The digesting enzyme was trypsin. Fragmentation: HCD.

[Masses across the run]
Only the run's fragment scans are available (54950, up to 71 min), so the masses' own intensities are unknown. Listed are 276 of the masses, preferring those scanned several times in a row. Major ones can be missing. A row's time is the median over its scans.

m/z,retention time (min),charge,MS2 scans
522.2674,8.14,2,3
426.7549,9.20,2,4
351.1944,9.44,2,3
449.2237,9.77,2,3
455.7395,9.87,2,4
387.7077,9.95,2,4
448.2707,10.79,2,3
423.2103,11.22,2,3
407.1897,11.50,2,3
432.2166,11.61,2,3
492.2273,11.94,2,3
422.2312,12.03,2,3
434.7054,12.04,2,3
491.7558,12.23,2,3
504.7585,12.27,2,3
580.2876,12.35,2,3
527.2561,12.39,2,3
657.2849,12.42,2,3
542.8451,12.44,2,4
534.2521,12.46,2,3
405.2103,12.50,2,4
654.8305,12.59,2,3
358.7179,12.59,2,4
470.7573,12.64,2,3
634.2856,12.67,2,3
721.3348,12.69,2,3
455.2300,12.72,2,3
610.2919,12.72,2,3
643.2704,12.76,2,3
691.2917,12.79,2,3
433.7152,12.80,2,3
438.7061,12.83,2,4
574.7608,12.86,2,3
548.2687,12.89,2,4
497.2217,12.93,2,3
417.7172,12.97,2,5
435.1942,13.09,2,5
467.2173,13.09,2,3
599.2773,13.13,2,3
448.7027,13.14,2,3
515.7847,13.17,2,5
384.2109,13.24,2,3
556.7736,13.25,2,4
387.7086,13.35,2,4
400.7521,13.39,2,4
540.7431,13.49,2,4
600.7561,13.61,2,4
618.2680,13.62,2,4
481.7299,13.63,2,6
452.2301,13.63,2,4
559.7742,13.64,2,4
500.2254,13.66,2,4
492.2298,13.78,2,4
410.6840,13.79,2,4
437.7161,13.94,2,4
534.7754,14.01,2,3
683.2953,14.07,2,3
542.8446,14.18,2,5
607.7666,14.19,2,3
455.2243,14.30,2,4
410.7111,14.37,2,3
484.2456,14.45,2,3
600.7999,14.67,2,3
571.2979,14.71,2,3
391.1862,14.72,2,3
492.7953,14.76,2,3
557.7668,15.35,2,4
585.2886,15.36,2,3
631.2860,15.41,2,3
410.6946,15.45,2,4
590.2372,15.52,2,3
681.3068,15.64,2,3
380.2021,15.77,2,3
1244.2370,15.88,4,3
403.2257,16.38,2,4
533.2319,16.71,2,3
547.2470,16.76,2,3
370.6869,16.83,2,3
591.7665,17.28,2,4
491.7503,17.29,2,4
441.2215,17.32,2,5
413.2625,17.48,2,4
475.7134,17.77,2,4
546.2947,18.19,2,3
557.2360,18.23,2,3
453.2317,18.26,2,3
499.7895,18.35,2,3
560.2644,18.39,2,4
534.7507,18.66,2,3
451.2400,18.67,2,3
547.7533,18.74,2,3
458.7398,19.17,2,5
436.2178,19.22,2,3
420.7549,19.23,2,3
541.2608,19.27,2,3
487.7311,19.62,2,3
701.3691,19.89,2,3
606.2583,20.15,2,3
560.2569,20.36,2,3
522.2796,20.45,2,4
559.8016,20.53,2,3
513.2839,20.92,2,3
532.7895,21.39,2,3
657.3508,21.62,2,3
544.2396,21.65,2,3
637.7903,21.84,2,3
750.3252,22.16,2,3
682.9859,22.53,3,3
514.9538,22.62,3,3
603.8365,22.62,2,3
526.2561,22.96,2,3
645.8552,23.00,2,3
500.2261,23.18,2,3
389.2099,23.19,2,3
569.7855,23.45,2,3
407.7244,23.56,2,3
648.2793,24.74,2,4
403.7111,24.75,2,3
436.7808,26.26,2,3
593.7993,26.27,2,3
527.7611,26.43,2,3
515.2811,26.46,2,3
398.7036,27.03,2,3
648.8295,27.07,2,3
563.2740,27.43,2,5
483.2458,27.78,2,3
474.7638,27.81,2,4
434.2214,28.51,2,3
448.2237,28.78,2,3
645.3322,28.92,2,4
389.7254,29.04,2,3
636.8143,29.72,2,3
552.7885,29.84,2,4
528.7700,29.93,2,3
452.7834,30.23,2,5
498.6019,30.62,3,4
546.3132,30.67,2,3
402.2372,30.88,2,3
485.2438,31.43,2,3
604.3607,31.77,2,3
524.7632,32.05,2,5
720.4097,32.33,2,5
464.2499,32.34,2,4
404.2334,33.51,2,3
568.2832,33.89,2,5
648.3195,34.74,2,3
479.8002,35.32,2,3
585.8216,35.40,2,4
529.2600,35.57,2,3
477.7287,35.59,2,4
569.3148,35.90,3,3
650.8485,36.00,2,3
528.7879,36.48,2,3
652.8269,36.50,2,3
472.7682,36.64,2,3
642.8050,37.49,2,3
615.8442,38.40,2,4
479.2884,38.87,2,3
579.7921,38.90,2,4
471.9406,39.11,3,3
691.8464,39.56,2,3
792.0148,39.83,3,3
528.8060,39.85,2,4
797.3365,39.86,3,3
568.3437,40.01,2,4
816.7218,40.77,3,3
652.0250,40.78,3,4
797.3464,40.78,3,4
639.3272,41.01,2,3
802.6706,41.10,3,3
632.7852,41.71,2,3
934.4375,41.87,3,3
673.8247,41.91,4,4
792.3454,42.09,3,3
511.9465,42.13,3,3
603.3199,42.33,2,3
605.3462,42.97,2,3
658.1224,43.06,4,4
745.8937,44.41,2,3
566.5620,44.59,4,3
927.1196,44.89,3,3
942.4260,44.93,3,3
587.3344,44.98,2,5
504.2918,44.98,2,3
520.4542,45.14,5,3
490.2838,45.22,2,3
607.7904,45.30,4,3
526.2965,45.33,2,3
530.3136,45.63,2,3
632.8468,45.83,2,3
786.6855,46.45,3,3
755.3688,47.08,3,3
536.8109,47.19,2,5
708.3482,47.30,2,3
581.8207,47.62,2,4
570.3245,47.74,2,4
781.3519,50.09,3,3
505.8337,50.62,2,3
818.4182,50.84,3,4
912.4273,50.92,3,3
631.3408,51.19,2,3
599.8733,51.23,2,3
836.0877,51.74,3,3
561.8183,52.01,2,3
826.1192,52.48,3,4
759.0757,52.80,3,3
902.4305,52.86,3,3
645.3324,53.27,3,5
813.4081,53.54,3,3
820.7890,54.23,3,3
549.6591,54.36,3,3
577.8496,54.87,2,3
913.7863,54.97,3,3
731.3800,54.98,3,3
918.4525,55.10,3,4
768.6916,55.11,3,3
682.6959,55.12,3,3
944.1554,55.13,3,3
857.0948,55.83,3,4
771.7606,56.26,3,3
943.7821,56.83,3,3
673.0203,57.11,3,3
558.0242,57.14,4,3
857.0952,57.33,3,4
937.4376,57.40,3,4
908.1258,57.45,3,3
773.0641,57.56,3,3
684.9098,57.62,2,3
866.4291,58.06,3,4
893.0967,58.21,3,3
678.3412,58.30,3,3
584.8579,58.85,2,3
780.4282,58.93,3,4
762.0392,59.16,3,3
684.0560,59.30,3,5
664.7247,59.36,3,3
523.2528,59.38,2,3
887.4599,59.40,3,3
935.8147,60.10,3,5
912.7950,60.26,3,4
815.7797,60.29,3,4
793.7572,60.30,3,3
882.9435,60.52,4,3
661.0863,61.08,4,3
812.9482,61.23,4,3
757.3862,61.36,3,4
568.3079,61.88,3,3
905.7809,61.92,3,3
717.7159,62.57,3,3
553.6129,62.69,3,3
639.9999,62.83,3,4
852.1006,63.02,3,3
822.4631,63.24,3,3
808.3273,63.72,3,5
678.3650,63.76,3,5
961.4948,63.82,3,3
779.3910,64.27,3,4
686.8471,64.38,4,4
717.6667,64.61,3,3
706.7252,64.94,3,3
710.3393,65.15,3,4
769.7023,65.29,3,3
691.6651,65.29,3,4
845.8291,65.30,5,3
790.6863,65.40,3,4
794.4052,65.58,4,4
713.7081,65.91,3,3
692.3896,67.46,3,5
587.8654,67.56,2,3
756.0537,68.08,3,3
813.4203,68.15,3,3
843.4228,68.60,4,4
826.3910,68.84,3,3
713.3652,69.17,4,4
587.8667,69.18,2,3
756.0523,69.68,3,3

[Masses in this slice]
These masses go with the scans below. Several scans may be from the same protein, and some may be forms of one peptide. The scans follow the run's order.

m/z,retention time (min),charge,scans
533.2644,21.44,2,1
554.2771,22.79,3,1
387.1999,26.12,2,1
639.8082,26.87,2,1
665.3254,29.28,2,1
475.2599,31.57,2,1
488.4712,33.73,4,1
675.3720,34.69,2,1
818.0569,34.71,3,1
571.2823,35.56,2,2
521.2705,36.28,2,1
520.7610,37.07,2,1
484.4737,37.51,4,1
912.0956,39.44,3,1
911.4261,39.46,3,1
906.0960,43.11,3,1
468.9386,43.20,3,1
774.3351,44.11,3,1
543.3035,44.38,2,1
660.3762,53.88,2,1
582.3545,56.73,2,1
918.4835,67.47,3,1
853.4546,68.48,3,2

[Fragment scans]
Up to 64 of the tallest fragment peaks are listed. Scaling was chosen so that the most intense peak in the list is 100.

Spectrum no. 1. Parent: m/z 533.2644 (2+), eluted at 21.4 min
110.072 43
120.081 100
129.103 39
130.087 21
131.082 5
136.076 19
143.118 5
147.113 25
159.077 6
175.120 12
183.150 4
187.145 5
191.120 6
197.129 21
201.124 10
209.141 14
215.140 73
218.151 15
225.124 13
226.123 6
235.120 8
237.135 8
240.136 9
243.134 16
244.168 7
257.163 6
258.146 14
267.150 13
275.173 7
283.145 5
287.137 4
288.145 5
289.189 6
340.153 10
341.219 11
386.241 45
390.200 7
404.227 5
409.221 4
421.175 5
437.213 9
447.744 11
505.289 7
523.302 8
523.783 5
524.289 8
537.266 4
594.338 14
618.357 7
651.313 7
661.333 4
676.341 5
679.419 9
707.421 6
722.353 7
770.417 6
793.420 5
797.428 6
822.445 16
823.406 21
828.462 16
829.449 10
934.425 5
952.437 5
Fragment matches: 147.113 is y1 | 275.173 is y2 | 390.200 is y3 | 537.266 is y4 | 651.313 is y5 | 722.353 is y6 | 823.406 is y7 | 952.437 is y8 | 243.134 is b2 | 676.341 is b6 | 129.103 is y1-H2O | 130.087 is y1-NH3 | 257.163 is y2-H2O | 258.146 is y2-NH3 | 934.425 is y8-H2O | 225.124 is b2-H2O | 215.140 is a2 | 287.137 is internal TAN | 120.081 is F immonium
Proposed sequence: LETANFDQK
Posterior probability: 0.99
Other contenders: none
Likely interfering peptide: ELDIAHPAAK [z=2] - 218.151 is y2 | 289.189 is y3 | 386.241 is y4 | 523.302 is y5 | 594.338 is y6 | 707.421 is y7 | 822.445 is y8

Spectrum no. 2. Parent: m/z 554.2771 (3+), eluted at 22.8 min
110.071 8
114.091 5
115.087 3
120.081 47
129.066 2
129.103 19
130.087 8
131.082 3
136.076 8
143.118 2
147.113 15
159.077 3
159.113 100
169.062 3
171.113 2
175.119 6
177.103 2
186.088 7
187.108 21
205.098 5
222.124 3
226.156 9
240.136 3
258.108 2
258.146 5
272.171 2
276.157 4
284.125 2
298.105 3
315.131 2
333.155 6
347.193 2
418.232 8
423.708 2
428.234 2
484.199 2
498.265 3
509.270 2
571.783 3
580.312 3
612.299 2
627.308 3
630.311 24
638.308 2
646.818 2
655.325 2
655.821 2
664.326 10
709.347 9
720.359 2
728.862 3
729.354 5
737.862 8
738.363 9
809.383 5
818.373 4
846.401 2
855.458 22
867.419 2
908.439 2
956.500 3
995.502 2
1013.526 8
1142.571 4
Fragment matches: 147.113 is y1 | 276.157 is y2 | 347.193 is y3 | 418.232 is y4 | 630.311 is y6 | 855.458 is y8 | 428.234 is y8++ | 956.500 is y9 | 1013.526 is y10 | 1142.571 is y11 | 571.783 is y11++ | 664.326 is y13++ | 737.862 is y14++ | 187.108 is b2 | 129.103 is y1-H2O | 130.087 is y1-NH3 | 258.146 is y2-H2O | 612.299 is y6-H2O | 498.265 is y10-H2O++ | 627.308 is y12-NH3++ | 655.325 is y13-H2O++ | 655.821 is y13-NH3++ | 728.862 is y14-H2O++ | 729.354 is y14-NH3++ | 159.113 is a2 | 131.082 is internal GT-CO | 159.077 is internal GT | 177.103 is internal FG-CO | 186.088 is internal GQ | 205.098 is internal FG | 226.156 is internal PK | 258.108 is internal QE | 284.125 is internal PDA | 315.131 is internal GQE | 333.155 is internal FGQ | 509.270 is internal PKPDA | 580.312 is internal PKPDAA | 120.081 is F immonium | 738.363 is y14++ isotope
Proposed sequence: SVFGQEGTPKPDAAEK
Posterior probability: 0.99
Other contenders: none

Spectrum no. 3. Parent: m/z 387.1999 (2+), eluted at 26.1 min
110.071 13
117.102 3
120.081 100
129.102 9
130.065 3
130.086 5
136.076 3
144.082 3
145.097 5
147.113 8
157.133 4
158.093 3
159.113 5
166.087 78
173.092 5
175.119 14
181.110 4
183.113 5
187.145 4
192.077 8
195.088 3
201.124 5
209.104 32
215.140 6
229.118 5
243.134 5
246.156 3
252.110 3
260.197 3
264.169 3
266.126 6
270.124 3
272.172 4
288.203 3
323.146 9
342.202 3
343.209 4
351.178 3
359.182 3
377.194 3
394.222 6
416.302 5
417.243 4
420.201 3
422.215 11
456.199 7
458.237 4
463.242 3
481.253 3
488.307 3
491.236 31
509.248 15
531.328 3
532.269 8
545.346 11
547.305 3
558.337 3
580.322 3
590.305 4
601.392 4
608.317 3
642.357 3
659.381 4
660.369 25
Fragment matches: 166.087 is y1 | 209.104 is b2 | 266.126 is b3 | 323.146 is b4 | 422.215 is b5 | 509.248 is b6 | 608.317 is b7 | 491.236 is b6-H2O | 590.305 is b7-H2O | 181.110 is a2 | 394.222 is a5 | 481.253 is a6 | 580.322 is a7 | 195.088 is internal HG | 252.110 is internal HGG | 351.178 is internal HGGV | 110.071 is H immonium | 120.081 is F immonium
Proposed sequence: AHGGVSVF
Posterior probability: 0.98
Other contenders: none
Source protein: ATP synthase subunit beta, chloroplastic (atpB, P20858)

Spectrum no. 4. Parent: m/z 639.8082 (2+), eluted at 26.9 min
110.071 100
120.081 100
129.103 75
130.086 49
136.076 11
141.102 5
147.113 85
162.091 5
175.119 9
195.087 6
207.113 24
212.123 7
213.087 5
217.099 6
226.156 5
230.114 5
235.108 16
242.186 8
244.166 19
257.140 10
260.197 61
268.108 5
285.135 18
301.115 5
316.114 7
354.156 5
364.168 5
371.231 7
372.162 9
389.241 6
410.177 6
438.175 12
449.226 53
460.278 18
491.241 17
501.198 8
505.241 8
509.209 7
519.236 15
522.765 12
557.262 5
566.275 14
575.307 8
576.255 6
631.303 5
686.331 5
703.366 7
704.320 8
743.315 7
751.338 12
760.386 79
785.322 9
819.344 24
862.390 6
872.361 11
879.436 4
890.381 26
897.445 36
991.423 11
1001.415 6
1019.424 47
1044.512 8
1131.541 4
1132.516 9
Fragment matches: 147.113 is y1 | 260.197 is y2 | 389.241 is y3 | 460.278 is y4 | 575.307 is y5 | 703.366 is y6 | 760.386 is y7 | 897.445 is y8 | 449.226 is y8++ | 1044.512 is y9 | 522.765 is y9++ | 1131.541 is y10 | 566.275 is y10++ | 235.108 is b2 | 519.236 is b4 | 576.255 is b5 | 704.320 is b6 | 819.344 is b7 | 410.177 is b7++ | 890.381 is b8 | 1019.424 is b9 | 1132.516 is b10 | 129.103 is y1-H2O | 130.086 is y1-NH3 | 242.186 is y2-H2O | 371.231 is y3-H2O | 686.331 is y6-NH3 | 879.436 is y8-H2O | 217.099 is b2-H2O | 364.168 is b3-H2O | 1001.415 is b9-H2O | 207.113 is a2 | 491.241 is a4 | 862.390 is a8 | 991.423 is a9 | 631.303 is prec-NH3++ | 195.087 is internal HG | 257.140 is internal FH-CO | 285.135 is internal FH | 301.115 is internal GQD | 316.114 is internal DAE | 438.175 is internal HGQD | 110.071 is H immonium | 120.081 is F immonium
Proposed sequence: FSFHGQDAELK
Posterior probability: 0.99
Other contenders: none

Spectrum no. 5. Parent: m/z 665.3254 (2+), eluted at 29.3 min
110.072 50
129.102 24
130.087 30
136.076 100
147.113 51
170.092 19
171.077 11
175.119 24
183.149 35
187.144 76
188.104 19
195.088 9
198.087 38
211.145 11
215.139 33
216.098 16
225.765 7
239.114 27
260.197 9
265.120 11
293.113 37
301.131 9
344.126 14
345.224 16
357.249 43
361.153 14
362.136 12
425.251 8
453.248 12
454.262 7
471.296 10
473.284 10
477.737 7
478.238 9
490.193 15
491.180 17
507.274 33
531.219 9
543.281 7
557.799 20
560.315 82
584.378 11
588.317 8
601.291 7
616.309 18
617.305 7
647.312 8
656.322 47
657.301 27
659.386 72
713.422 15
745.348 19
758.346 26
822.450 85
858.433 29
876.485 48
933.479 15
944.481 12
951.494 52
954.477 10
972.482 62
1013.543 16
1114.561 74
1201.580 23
Fragment matches: 175.119 is y1 | 345.224 is y3 | 473.284 is y4 | 560.315 is y5 | 659.386 is y6 | 822.450 is y7 | 951.494 is y8 | 1114.561 is y9 | 1201.580 is y10 | 601.291 is y10++ | 216.098 is b2 | 543.281 is y5-NH3 | 933.479 is y8-H2O | 198.087 is b2-H2O | 361.153 is b3-H2O | 362.136 is b3-NH3 | 490.193 is b4-H2O | 491.180 is b4-NH3 | 188.104 is a2 | 656.322 is prec-H2O++ | 265.120 is internal YE-CO | 293.113 is internal YE | 136.076 is Y immonium
Proposed sequence: QSYEYVSQGLR
Posterior probability: 0.99
Other contenders: none

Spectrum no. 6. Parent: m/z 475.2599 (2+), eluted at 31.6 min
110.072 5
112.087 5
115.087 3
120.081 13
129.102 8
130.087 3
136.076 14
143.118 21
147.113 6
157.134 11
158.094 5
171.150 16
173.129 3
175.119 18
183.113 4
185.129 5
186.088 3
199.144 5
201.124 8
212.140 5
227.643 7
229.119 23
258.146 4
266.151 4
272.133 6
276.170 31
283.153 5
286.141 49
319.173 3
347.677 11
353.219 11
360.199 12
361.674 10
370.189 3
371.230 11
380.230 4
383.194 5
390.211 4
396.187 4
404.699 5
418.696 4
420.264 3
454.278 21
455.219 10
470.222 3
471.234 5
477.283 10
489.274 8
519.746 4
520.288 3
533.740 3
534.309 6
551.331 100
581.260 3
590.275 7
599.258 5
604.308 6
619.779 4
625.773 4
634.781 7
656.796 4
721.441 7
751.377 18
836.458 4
Fragment matches: 175.119 is y1 | 319.173 is y3 | 390.211 is y4 | 489.274 is y5 | 604.308 is y6 | 751.377 is y7 | 199.144 is b2 | 158.094 is y1-NH3 | 171.150 is a2 | 112.087 is R-NH3 immonium | 120.081 is F immonium
Proposed sequence: VVFDVAGSR
Posterior probability: 0.99
Other contenders: none

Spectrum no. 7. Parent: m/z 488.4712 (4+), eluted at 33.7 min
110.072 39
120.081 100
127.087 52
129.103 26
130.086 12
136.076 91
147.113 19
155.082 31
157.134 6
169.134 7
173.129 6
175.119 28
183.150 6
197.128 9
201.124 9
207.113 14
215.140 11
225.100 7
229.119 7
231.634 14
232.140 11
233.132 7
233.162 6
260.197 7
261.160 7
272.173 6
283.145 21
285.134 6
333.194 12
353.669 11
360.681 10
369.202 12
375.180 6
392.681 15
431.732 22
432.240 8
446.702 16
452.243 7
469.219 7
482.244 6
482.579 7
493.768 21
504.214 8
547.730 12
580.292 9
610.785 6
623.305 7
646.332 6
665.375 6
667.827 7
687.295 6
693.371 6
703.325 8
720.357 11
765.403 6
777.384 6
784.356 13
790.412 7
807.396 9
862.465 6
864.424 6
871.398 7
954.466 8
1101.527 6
Fragment matches: 175.119 is y1 | 232.140 is y2 | 369.202 is y3 | 687.295 is y6 | 784.356 is y7 | 392.681 is y7++ | 871.398 is y8 | 155.082 is b2 | 623.305 is y6-CH4SO | 720.357 is y7-CH4SO | 360.681 is y7-CH4SO++ | 1101.527 is y10-CH4SO | 127.087 is a2 | 225.100 is internal SH | 285.134 is internal HF | 469.219 is internal FPSH | 703.325 is internal PSHFFS | 110.072 is H immonium | 120.081 is F immonium | 136.076 is Y immonium
Proposed sequence: GPYFPSHFFSPGNM[+15.9949]HGR
Posterior probability: 0.90
Other contenders: none

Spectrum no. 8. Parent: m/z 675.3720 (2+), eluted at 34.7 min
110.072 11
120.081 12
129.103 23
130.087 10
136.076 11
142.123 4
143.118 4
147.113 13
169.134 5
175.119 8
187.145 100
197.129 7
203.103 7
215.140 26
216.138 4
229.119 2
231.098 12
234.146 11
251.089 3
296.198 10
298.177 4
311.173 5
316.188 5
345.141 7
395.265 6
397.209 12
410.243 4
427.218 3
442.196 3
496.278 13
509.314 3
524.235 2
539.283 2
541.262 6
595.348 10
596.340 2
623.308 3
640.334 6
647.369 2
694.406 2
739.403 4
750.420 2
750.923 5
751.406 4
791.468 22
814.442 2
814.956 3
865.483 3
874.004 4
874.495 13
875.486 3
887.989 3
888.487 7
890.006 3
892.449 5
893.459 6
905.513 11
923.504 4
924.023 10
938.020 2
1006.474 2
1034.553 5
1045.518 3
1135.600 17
Fragment matches: 147.113 is y1 | 234.146 is y2 | 397.209 is y3 | 496.278 is y4 | 595.348 is y5 | 791.468 is y7 | 905.513 is y8 | 1034.553 is y9 | 1135.600 is y10 | 215.140 is b2 | 316.188 is b3 | 129.103 is y1-H2O | 130.087 is y1-NH3 | 216.138 is y2-H2O | 888.487 is y8-NH3 | 197.129 is b2-H2O | 298.177 is b3-H2O | 427.218 is b4-H2O | 541.262 is b5-H2O | 187.145 is a2 | 203.103 is internal TE-CO | 231.098 is internal TE | 296.198 is internal PVV | 311.173 is internal NPV | 345.141 is internal TEN | 395.265 is internal PVVV | 410.243 is internal NPVV | 442.196 is internal TENP | 136.076 is Y immonium
Proposed sequence: TITENPVVVYSK
Posterior probability: 0.99
Other contenders: none

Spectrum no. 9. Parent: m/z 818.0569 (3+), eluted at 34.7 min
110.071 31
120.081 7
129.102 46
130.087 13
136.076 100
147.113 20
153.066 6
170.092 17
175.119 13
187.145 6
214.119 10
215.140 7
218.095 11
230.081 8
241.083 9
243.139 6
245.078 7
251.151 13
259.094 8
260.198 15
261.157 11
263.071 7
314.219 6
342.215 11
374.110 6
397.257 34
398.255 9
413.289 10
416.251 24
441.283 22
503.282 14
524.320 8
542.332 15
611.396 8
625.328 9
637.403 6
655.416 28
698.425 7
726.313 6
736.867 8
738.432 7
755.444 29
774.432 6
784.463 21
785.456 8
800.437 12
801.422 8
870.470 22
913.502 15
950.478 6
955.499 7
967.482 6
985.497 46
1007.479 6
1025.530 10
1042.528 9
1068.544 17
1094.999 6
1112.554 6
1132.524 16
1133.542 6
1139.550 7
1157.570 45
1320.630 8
Fragment matches: 147.113 is y1 | 260.198 is y2 | 397.257 is y3 | 698.425 is y6 | 755.444 is y7 | 870.470 is y8 | 985.497 is y9 | 1132.524 is y10 | 342.215 is b4 | 441.283 is b5 | 542.332 is b6 | 655.416 is b7 | 784.463 is b8 | 913.502 is b9 | 1157.570 is b11 | 1320.630 is b12 | 129.102 is y1-H2O | 130.087 is y1-NH3 | 967.482 is y9-H2O | 524.320 is b6-H2O | 637.403 is b7-H2O | 314.219 is a4 | 413.289 is a5 | 187.145 is internal TI-CO | 214.119 is internal GGV | 215.140 is internal TI | 241.083 is internal EE-H2O | 245.078 is internal ED | 251.151 is internal IH | 259.094 is internal EE | 263.071 is internal M[+15.9949]D | 110.071 is H immonium | 136.076 is Y immonium
Proposed sequence: KGGVVTIEEEDYM[+15.9949]DDGSTIHLK
Posterior probability: 0.99
Other contenders: none

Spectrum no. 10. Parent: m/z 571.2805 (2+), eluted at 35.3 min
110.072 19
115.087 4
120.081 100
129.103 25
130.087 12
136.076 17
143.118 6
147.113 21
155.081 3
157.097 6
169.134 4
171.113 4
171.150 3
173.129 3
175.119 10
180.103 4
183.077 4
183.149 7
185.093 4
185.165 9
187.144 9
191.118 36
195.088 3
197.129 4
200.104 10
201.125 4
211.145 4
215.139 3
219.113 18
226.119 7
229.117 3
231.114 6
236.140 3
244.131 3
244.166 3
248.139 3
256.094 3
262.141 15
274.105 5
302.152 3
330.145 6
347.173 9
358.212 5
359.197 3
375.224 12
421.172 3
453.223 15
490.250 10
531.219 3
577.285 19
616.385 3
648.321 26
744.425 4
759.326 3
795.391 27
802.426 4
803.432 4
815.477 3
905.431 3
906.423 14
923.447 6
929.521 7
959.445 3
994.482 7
Fragment matches: 147.113 is y1 | 262.141 is y2 | 375.224 is y3 | 490.250 is y4 | 577.285 is y5 | 648.321 is y6 | 795.391 is y7 | 923.447 is y8 | 994.482 is y9 | 219.113 is b2 | 347.173 is b3 | 129.103 is y1-H2O | 130.087 is y1-NH3 | 244.131 is y2-H2O | 905.431 is y8-H2O | 906.423 is y8-NH3 | 453.223 is y8-H2O++ | 330.145 is b3-NH3 | 191.118 is a2 | 200.104 is internal AQ | 201.125 is internal DL-CO | 229.117 is internal DL | 256.094 is internal ASD-H2O | 274.105 is internal ASD | 421.172 is internal FASD | 120.081 is F immonium
Proposed sequence: FAQFASDLDK
Posterior probability: 0.99
Other contenders: none

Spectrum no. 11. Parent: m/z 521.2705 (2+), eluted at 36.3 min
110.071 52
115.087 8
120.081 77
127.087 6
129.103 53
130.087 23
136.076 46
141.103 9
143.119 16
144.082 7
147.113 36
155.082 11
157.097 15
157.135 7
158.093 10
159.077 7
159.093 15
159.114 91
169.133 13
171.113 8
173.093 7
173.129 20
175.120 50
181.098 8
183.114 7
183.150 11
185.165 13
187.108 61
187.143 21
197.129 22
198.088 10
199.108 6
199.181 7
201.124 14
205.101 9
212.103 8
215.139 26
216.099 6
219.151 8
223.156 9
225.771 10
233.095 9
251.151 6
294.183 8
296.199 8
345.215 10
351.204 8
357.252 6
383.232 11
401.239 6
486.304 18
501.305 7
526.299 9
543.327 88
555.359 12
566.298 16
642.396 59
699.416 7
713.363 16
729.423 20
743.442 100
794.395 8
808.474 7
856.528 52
Fragment matches: 147.113 is y1 | 294.183 is y2 | 566.298 is y6 | 713.363 is y7 | 216.099 is b2 | 129.103 is y1-H2O | 130.087 is y1-NH3 | 198.088 is b2-H2O | 120.081 is F immonium
Proposed sequence: QSIFGGASFK
Posterior probability: 0.90
Other contenders: none

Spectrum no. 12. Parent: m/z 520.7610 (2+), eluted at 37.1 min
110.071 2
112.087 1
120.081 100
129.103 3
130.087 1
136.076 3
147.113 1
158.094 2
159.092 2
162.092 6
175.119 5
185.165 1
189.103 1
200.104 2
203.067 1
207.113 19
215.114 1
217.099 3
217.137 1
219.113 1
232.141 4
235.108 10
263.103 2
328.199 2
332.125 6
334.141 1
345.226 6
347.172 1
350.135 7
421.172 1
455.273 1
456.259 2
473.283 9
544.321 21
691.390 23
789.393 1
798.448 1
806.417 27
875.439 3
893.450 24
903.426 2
Fragment matches: 175.119 is y1 | 232.141 is y2 | 345.226 is y3 | 473.283 is y4 | 544.321 is y5 | 691.390 is y6 | 806.417 is y7 | 893.450 is y8 | 235.108 is b2 | 350.135 is b3 | 158.094 is y1-NH3 | 215.114 is y2-NH3 | 328.199 is y3-NH3 | 455.273 is y4-H2O | 456.259 is y4-NH3 | 789.393 is y7-NH3 | 875.439 is y8-H2O | 217.099 is b2-H2O | 332.125 is b3-H2O | 207.113 is a2 | 200.104 is internal AQ | 203.067 is internal SD | 219.113 is internal FA | 263.103 is internal DF | 334.141 is internal DFA | 347.172 is internal FAQ | 421.172 is internal SDFA | 112.087 is R-NH3 immonium | 120.081 is F immonium
Proposed sequence: FSDFAQLGR
Posterior probability: 0.99
Other contenders: none

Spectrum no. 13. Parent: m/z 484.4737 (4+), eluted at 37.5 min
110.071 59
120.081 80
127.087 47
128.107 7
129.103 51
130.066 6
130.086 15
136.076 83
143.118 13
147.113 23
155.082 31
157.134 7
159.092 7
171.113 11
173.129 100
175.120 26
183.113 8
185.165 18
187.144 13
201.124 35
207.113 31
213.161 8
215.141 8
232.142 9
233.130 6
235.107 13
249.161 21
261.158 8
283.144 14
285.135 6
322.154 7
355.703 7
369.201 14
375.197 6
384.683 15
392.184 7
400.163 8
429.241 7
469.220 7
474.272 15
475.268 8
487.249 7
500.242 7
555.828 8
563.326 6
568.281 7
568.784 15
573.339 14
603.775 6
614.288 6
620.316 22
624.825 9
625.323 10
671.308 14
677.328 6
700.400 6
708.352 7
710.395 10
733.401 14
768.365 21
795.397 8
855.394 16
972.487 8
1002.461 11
Compared with scan 7, the neutral mass is about 15.99 Da lighter. Recurring here: scan 7's b2, y1, y2 and y3. Moved by the same mass, divided by the ion's charge: scan 7's y6 to 671.308, y7 to 768.365, y7++ to 384.683, y8 to 855.394.
Fragment matches: 175.120 is y1 | 232.142 is y2 | 369.201 is y3 | 500.242 is y4 | 614.288 is y5 | 671.308 is y6 | 768.365 is y7 | 384.683 is y7++ | 855.394 is y8 | 1002.461 is y9 | 155.082 is b2 | 127.087 is a2 | 322.154 is internal PSH | 469.220 is internal FPSH | 110.071 is H immonium | 120.081 is F immonium | 136.076 is Y immonium
Proposed sequence: GPYFPSHFFSPGNMHGR
Posterior probability: 0.99
Other contenders: none
Likely interfering peptide: TVLYDFHVVNGGK [z=3] - 147.113 is y1 | 201.124 is b2 | 261.158 is y3 | 375.197 is y4 | 474.272 is y5 | 573.339 is y6 | 710.395 is y7

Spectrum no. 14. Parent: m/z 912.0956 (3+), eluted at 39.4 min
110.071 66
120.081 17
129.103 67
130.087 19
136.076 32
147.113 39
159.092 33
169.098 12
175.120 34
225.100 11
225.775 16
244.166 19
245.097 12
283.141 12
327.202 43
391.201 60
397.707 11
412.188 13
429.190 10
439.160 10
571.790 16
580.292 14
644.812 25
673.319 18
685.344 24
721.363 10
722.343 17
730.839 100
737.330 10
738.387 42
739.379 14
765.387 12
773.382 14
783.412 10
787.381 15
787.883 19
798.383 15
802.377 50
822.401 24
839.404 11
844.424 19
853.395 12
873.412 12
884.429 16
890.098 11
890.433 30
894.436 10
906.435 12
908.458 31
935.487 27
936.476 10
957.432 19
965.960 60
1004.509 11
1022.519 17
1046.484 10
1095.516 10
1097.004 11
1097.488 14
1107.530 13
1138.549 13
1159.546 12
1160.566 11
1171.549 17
Fragment matches: 147.113 is y1 | 391.201 is y3 | 802.377 is y7 | 1159.546 is y10 | 685.344 is b5 | 822.401 is b6 | 935.487 is b7 | 1022.519 is b8 | 580.292 is b9++ | 644.812 is b10++ | 673.319 is b11++ | 730.839 is b12++ | 787.381 is b13++ | 965.960 is b16++ | 1171.549 is b20++ | 129.103 is y1-H2O | 130.087 is y1-NH3 | 327.202 is y3-CH4SO | 1004.509 is b8-H2O | 890.098 is prec-CH4SO+++ | 169.098 is internal PA | 225.100 is internal SH | 245.097 is internal PM[+15.9949] | 283.141 is internal PAN | 439.160 is internal HEGD | 110.071 is H immonium | 159.092 is W immonium | 787.883 is b13++ isotope | 890.433 is prec-CH4SO+++ isotope
Proposed sequence: DRNLWHLSHEGDILEDPANEPM[+15.9949]K selected as M+2
Posterior probability: 0.85
Other contenders: DRNLWHLSHEGDILEDPANEP[+15.9949]MK selected as M+2 - 0.15
Same sequence; the site is what is uncertain.

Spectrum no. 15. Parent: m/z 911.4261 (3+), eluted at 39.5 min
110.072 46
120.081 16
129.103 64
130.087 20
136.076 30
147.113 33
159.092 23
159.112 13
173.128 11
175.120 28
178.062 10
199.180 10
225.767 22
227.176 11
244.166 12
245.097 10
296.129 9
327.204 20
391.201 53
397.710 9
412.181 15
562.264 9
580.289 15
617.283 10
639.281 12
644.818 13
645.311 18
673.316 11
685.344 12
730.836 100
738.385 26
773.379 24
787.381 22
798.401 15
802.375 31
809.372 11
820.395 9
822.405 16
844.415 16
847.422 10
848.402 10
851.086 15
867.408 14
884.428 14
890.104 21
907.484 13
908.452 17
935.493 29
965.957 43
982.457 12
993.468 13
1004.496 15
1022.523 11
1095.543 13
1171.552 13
Fragment matches: 147.113 is y1 | 391.201 is y3 | 802.375 is y7 | 685.344 is b5 | 822.405 is b6 | 935.493 is b7 | 1022.523 is b8 | 580.289 is b9++ | 644.818 is b10++ | 673.316 is b11++ | 730.836 is b12++ | 787.381 is b13++ | 908.452 is b15++ | 965.957 is b16++ | 1171.552 is b20++ | 129.103 is y1-H2O | 130.087 is y1-NH3 | 327.204 is y3-CH4SO | 738.385 is y7-CH4SO | 982.457 is y9-CH4SO | 1095.543 is y10-CH4SO | 1004.496 is b8-H2O | 890.104 is prec-CH4SO+++ | 199.180 is internal IL-CO | 227.176 is internal IL | 245.097 is internal PM[+15.9949] | 110.072 is H immonium | 159.092 is W immonium
Proposed sequence: DRNLWHLSHEGDILEDPANEPM[+15.9949]K
Posterior probability: 0.99
Other contenders: none

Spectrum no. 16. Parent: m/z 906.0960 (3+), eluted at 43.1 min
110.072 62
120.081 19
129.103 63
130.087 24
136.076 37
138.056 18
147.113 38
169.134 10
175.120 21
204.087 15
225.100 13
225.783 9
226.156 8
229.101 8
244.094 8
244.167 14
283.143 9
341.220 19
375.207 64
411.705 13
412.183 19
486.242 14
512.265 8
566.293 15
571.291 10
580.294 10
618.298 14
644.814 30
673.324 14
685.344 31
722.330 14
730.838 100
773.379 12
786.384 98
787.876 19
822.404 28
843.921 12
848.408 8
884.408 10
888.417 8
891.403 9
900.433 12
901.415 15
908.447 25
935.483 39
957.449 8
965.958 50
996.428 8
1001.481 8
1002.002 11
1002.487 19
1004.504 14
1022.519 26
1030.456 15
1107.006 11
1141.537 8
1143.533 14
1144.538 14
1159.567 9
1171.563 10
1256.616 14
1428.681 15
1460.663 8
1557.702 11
Compared with scan 15, the neutral mass is about 15.99 Da lighter. Recurring here: that scan's b9++, b10++, b11++, b12++, b15++, b16++, b20++ and y1. Shifted by that mass: scan 15's y3 to 375.207, y7 to 786.384.
Fragment matches: 147.113 is y1 | 375.207 is y3 | 618.298 is y5 | 786.384 is y7 | 901.415 is y8 | 1030.456 is y9 | 1143.533 is y10 | 1256.616 is y11 | 1428.681 is y13 | 1557.702 is y14 | 891.403 is y16++ | 685.344 is b5 | 822.404 is b6 | 411.705 is b6++ | 935.483 is b7 | 1022.519 is b8 | 1159.567 is b9 | 580.294 is b9++ | 644.814 is b10++ | 673.324 is b11++ | 1460.663 is b12 | 730.838 is b12++ | 843.921 is b14++ | 908.447 is b15++ | 965.958 is b16++ | 1107.006 is b19++ | 1171.563 is b20++ | 129.103 is y1-H2O | 130.087 is y1-NH3 | 486.242 is y4-H2O | 1004.504 is b8-H2O | 571.291 is b9-H2O++ | 722.330 is b12-NH3++ | 957.449 is b16-NH3++ | 900.433 is prec-NH3+++ | 225.100 is internal SH | 229.101 is internal PM | 244.094 is internal NE | 283.143 is internal PAN | 412.183 is internal PANE | 110.072 is H immonium | 1144.538 is y10 isotope
Proposed sequence: DRNLWHLSHEGDILEDPANEPMK
Posterior probability: 0.99
Other contenders: none

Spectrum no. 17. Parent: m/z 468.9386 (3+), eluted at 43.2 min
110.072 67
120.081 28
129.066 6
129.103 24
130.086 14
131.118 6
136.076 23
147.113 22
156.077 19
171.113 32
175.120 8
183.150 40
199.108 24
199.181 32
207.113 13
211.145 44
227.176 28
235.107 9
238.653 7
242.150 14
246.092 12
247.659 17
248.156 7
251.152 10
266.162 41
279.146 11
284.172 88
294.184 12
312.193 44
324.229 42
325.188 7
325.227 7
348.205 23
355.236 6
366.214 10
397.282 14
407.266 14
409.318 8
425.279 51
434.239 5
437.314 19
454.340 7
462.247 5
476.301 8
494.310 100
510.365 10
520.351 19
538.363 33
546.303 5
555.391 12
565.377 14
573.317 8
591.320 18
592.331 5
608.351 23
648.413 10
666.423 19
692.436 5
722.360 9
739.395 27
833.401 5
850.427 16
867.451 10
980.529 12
Fragment matches: 147.113 is y1 | 284.172 is y2 | 494.310 is y4 | 247.659 is y4++ | 608.351 is y5 | 739.395 is y6 | 867.451 is y7 | 980.529 is y8 | 199.108 is b2 | 312.193 is b3 | 425.279 is b4 | 538.363 is b5 | 666.423 is b6 | 129.103 is y1-H2O | 130.086 is y1-NH3 | 266.162 is y2-H2O | 476.301 is y4-H2O | 591.320 is y5-NH3 | 722.360 is y6-NH3 | 850.427 is y7-NH3 | 294.184 is b3-H2O | 407.266 is b4-H2O | 520.351 is b5-H2O | 648.413 is b6-H2O | 171.113 is a2 | 397.282 is a4 | 510.365 is a5 | 183.150 is internal PL-CO | 199.181 is internal LL-CO | 211.145 is internal PL | 227.176 is internal LL | 242.150 is internal LQ | 246.092 is internal MN | 251.152 is internal IH | 324.229 is internal PLL | 325.188 is internal NPI | 348.205 is internal PIH | 355.236 is internal LLQ | 437.314 is internal PLLL | 462.247 is internal NPIH | 110.072 is H immonium
Proposed sequence: TPLLLQMNPIHK
Posterior probability: 0.99
Other contenders: none

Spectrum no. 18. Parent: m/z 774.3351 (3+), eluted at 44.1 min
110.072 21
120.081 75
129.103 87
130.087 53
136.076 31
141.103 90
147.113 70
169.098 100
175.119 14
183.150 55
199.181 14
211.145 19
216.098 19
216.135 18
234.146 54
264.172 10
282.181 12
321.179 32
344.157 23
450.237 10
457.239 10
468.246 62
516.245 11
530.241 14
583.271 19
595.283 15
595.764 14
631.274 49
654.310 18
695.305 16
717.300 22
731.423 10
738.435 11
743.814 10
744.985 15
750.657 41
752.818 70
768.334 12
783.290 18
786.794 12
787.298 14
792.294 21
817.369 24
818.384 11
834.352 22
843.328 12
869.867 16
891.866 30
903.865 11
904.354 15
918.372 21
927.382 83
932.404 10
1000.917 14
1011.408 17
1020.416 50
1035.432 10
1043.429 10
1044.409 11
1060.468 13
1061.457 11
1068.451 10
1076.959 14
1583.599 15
Fragment matches: 147.113 is y1 | 234.146 is y2 | 321.179 is y3 | 468.246 is y4 | 583.271 is y5 | 654.310 is y6 | 817.369 is y7 | 932.404 is y8 | 1060.468 is y9 | 1583.599 is y14 | 792.294 is y14++ | 1020.416 is y18++ | 1076.959 is y19++ | 750.657 is y20+++ | 169.098 is b2 | 282.181 is b3 | 129.103 is y1-H2O | 130.087 is y1-NH3 | 216.135 is y2-H2O | 450.237 is y4-H2O | 1043.429 is y9-NH3 | 783.290 is y14-H2O++ | 903.865 is y16-H2O++ | 904.354 is y16-NH3++ | 1011.408 is y18-H2O++ | 1068.451 is y19-NH3++ | 264.172 is b3-H2O | 141.103 is a2 | 768.334 is prec-H2O+++ | 183.150 is internal PI-CO | 211.145 is internal PI | 216.098 is internal SQ | 344.157 is internal SQQ | 457.239 is internal ISQQ | 120.081 is F immonium | 136.076 is Y immonium
Proposed sequence: APISQQLPGESDQDYADFSSK, carrying a calcium ion in place of two protons (+37.947 Da) at an undetermined site
Posterior probability: 0.90
Other contenders: none

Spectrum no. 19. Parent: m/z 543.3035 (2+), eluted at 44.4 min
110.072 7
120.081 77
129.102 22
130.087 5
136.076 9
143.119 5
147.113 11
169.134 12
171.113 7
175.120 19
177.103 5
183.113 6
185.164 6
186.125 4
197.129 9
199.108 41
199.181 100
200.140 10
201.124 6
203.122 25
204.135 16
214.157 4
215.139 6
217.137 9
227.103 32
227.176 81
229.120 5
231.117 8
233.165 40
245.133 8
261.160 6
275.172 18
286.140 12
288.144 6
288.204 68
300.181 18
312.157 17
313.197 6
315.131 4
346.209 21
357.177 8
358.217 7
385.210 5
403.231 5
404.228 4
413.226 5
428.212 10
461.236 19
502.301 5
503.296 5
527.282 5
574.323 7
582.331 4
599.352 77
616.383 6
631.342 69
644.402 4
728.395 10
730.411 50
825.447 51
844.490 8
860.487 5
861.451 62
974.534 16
Fragment matches: 175.120 is y1 | 288.204 is y2 | 403.231 is y3 | 502.301 is y4 | 599.352 is y5 | 300.181 is y5++ | 728.395 is y6 | 825.447 is y7 | 413.226 is y7++ | 261.160 is b2 | 358.217 is b3 | 582.331 is y5-NH3 | 404.228 is y7-H2O++ | 233.165 is a2 | 312.157 is internal PVD | 120.081 is F immonium
Proposed sequence: FLPEPVDIR
Posterior probability: 0.95
Other contenders: none

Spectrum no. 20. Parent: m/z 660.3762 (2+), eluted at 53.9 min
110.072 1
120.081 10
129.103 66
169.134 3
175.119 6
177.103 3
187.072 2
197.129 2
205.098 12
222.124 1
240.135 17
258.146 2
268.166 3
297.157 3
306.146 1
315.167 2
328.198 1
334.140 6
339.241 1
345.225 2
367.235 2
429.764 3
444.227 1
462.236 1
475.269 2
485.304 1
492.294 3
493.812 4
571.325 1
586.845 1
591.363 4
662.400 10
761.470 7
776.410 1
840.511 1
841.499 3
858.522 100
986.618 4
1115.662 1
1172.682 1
Fragment matches: 175.119 is y1 | 345.225 is y3 | 492.294 is y4 | 591.363 is y5 | 662.400 is y6 | 761.470 is y7 | 858.522 is y8 | 429.764 is y8++ | 986.618 is y9 | 493.812 is y9++ | 1115.662 is y10 | 1172.682 is y11 | 586.845 is y11++ | 205.098 is b2 | 334.140 is b3 | 462.236 is b4 | 328.198 is y3-NH3 | 475.269 is y4-NH3 | 841.499 is y8-NH3 | 485.304 is y9-NH3++ | 444.227 is b4-H2O | 177.103 is a2 | 306.146 is a3 | 169.134 is internal PV-CO | 187.072 is internal GE | 197.129 is internal PV | 240.135 is internal EK-H2O | 258.146 is internal EK | 268.166 is internal PVA | 297.157 is internal GEK-H2O | 315.167 is internal GEK | 367.235 is internal PVAV | 571.325 is internal PVAVFG | 120.081 is F immonium
Proposed sequence: FGEKPVAVFGIR
Posterior probability: 0.99
Other contenders: none

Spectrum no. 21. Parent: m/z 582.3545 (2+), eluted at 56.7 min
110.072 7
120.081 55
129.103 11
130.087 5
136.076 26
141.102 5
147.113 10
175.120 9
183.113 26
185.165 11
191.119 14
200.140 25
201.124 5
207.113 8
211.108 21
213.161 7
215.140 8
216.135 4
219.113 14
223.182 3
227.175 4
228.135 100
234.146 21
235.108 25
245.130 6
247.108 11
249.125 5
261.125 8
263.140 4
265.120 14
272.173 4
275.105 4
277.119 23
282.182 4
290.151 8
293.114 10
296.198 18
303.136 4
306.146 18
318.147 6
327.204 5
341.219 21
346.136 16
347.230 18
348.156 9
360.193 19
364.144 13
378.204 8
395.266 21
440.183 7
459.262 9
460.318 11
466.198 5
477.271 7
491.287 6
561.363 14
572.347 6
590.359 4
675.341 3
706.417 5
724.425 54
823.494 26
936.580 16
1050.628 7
Fragment matches: 147.113 is y1 | 234.146 is y2 | 347.230 is y3 | 460.318 is y4 | 561.363 is y5 | 724.425 is y6 | 823.494 is y7 | 936.580 is y8 | 1050.628 is y9 | 228.135 is b2 | 341.219 is b3 | 129.103 is y1-H2O | 130.087 is y1-NH3 | 216.135 is y2-H2O | 706.417 is y6-H2O | 211.108 is b2-NH3 | 200.140 is a2 | 183.113 is internal LS-H2O | 185.165 is internal LV-CO | 201.124 is internal LS | 213.161 is internal LV | 215.140 is internal TL | 227.175 is internal LL | 247.108 is internal YT-H2O | 263.140 is internal VY | 265.120 is internal YT | 327.204 is internal NLV | 360.193 is internal YTL-H2O | 378.204 is internal YTL | 477.271 is internal LVYT | 491.287 is internal YTLL | 136.076 is Y immonium
Proposed sequence: LNLVYTLLSK
Posterior probability: 0.99
Other contenders: none

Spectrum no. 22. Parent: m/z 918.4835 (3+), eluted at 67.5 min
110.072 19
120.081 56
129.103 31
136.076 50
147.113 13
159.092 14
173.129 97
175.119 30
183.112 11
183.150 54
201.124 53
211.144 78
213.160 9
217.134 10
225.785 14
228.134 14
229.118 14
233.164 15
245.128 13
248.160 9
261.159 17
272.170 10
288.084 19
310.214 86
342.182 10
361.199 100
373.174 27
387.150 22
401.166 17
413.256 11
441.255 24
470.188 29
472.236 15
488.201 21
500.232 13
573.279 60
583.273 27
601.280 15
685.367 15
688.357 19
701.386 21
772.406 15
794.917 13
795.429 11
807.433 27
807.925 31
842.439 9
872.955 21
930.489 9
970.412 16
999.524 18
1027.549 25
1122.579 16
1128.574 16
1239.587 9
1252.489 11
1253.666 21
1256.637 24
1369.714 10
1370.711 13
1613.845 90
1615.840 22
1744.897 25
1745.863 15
Fragment matches: 175.119 is y1 | 361.199 is y2 | 573.279 is y4 | 701.386 is y5 | 772.406 is y6 | 999.524 is y8 | 1128.574 is y9 | 1256.637 is y10 | 1369.714 is y11 | 685.367 is y11++ | 1613.845 is y13 | 807.433 is y13++ | 1744.897 is y14 | 872.955 is y14++ | 1027.549 is y17++ | 201.124 is b2 | 373.174 is b4 | 488.201 is b5 | 601.280 is b6 | 342.182 is y5-H2O++ | 1239.587 is y10-NH3 | 183.112 is b2-H2O | 470.188 is b5-H2O | 583.273 is b6-H2O | 1122.579 is b11-H2O | 173.129 is a2 | 183.150 is internal PL-CO | 211.144 is internal PL | 213.160 is internal IV | 217.134 is internal PF-CO | 228.134 is internal NI | 229.118 is internal DI | 233.164 is internal FI-CO | 245.128 is internal PF | 261.159 is internal FI | 288.084 is internal GDD | 310.214 is internal IVP | 387.150 is internal VGDD | 401.166 is internal GDDI | 441.255 is internal PLVM | 120.081 is F immonium | 159.092 is W immonium | 1370.711 is y11 isotope
Proposed sequence: TVGDDIVPLVMPFIQENIAKPDWR
Posterior probability: 0.99
Other contenders: none

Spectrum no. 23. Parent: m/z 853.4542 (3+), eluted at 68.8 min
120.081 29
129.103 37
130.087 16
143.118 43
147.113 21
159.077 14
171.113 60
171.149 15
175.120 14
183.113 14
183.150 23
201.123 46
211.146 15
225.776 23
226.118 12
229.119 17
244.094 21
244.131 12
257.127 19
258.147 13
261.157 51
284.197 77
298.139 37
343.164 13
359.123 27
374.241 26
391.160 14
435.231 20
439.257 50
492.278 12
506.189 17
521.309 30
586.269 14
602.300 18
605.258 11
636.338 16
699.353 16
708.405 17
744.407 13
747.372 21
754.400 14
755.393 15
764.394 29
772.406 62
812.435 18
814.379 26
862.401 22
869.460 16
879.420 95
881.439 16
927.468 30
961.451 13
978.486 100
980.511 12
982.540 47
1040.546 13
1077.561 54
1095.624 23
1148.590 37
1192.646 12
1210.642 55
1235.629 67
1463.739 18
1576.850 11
Fragment matches: 147.113 is y1 | 261.157 is y2 | 374.241 is y3 | 521.309 is y4 | 636.338 is y5 | 764.394 is y6 | 879.420 is y7 | 978.486 is y8 | 1077.561 is y9 | 1148.590 is y10 | 1235.629 is y11 | 1463.739 is y13 | 171.113 is b2 | 284.197 is b3 | 772.406 is b8 | 869.460 is b9 | 982.540 is b10 | 1095.624 is b11 | 1210.642 is b12 | 129.103 is y1-H2O | 130.087 is y1-NH3 | 244.131 is y2-NH3 | 747.372 is y6-NH3 | 862.401 is y7-NH3 | 708.405 is b8-CH4SO | 754.400 is b8-H2O | 1192.646 is b12-H2O | 143.118 is a2 | 744.407 is a8 | 159.077 is internal SA | 183.113 is internal IS-H2O | 183.150 is internal PL-CO | 201.123 is internal IS | 211.146 is internal PL | 229.119 is internal LD | 244.094 is internal DQ | 258.147 is internal SAV | 343.164 is internal VDQ | 359.123 is internal DQD | 391.160 is internal QDF | 439.257 is internal PLLD | 506.189 is internal DQDF | 120.081 is F immonium
Proposed sequence: GILLGM[+15.9949]GNPLLDISAVVDQDFLNK
Posterior probability: 0.99
Other contenders: none

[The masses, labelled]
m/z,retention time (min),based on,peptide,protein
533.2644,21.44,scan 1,LETANFDQK,-
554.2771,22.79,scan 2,SVFGQEGTPKPDAAEK,-
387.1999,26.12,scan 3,AHGGVSVF,atpB
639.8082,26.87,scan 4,FSFHGQDAELK,-
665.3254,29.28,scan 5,QSYEYVSQGLR,-
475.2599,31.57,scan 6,VVFDVAGSR,-
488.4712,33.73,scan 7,GPYFPSHFFSPGNM[+15.9949]HGR,-
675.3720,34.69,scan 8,TITENPVVVYSK,-
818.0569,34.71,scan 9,KGGVVTIEEEDYM[+15.9949]DDGSTIHLK,-
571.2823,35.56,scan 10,FAQFASDLDK,-
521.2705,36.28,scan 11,QSIFGGASFK,-
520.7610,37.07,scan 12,FSDFAQLGR,-
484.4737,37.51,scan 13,GPYFPSHFFSPGNMHGR,-
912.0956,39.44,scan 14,DRNLWHLSHEGDILEDPANEPM[+15.9949]K selected as M+2 (site uncertain),-
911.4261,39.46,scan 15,DRNLWHLSHEGDILEDPANEPM[+15.9949]K,-
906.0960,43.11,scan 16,DRNLWHLSHEGDILEDPANEPMK,-
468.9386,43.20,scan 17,TPLLLQMNPIHK,-
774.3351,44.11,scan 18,APISQQLPGESDQDYADFSSK + a calcium ion in place of two protons (+37.947 Da) (site open),-
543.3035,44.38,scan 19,FLPEPVDIR,-
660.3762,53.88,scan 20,FGEKPVAVFGIR,-
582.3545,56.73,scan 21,LNLVYTLLSK,-
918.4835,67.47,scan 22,TVGDDIVPLVMPFIQENIAKPDWR,-
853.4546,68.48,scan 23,GILLGM[+15.9949]GNPLLDISAVVDQDFLNK,-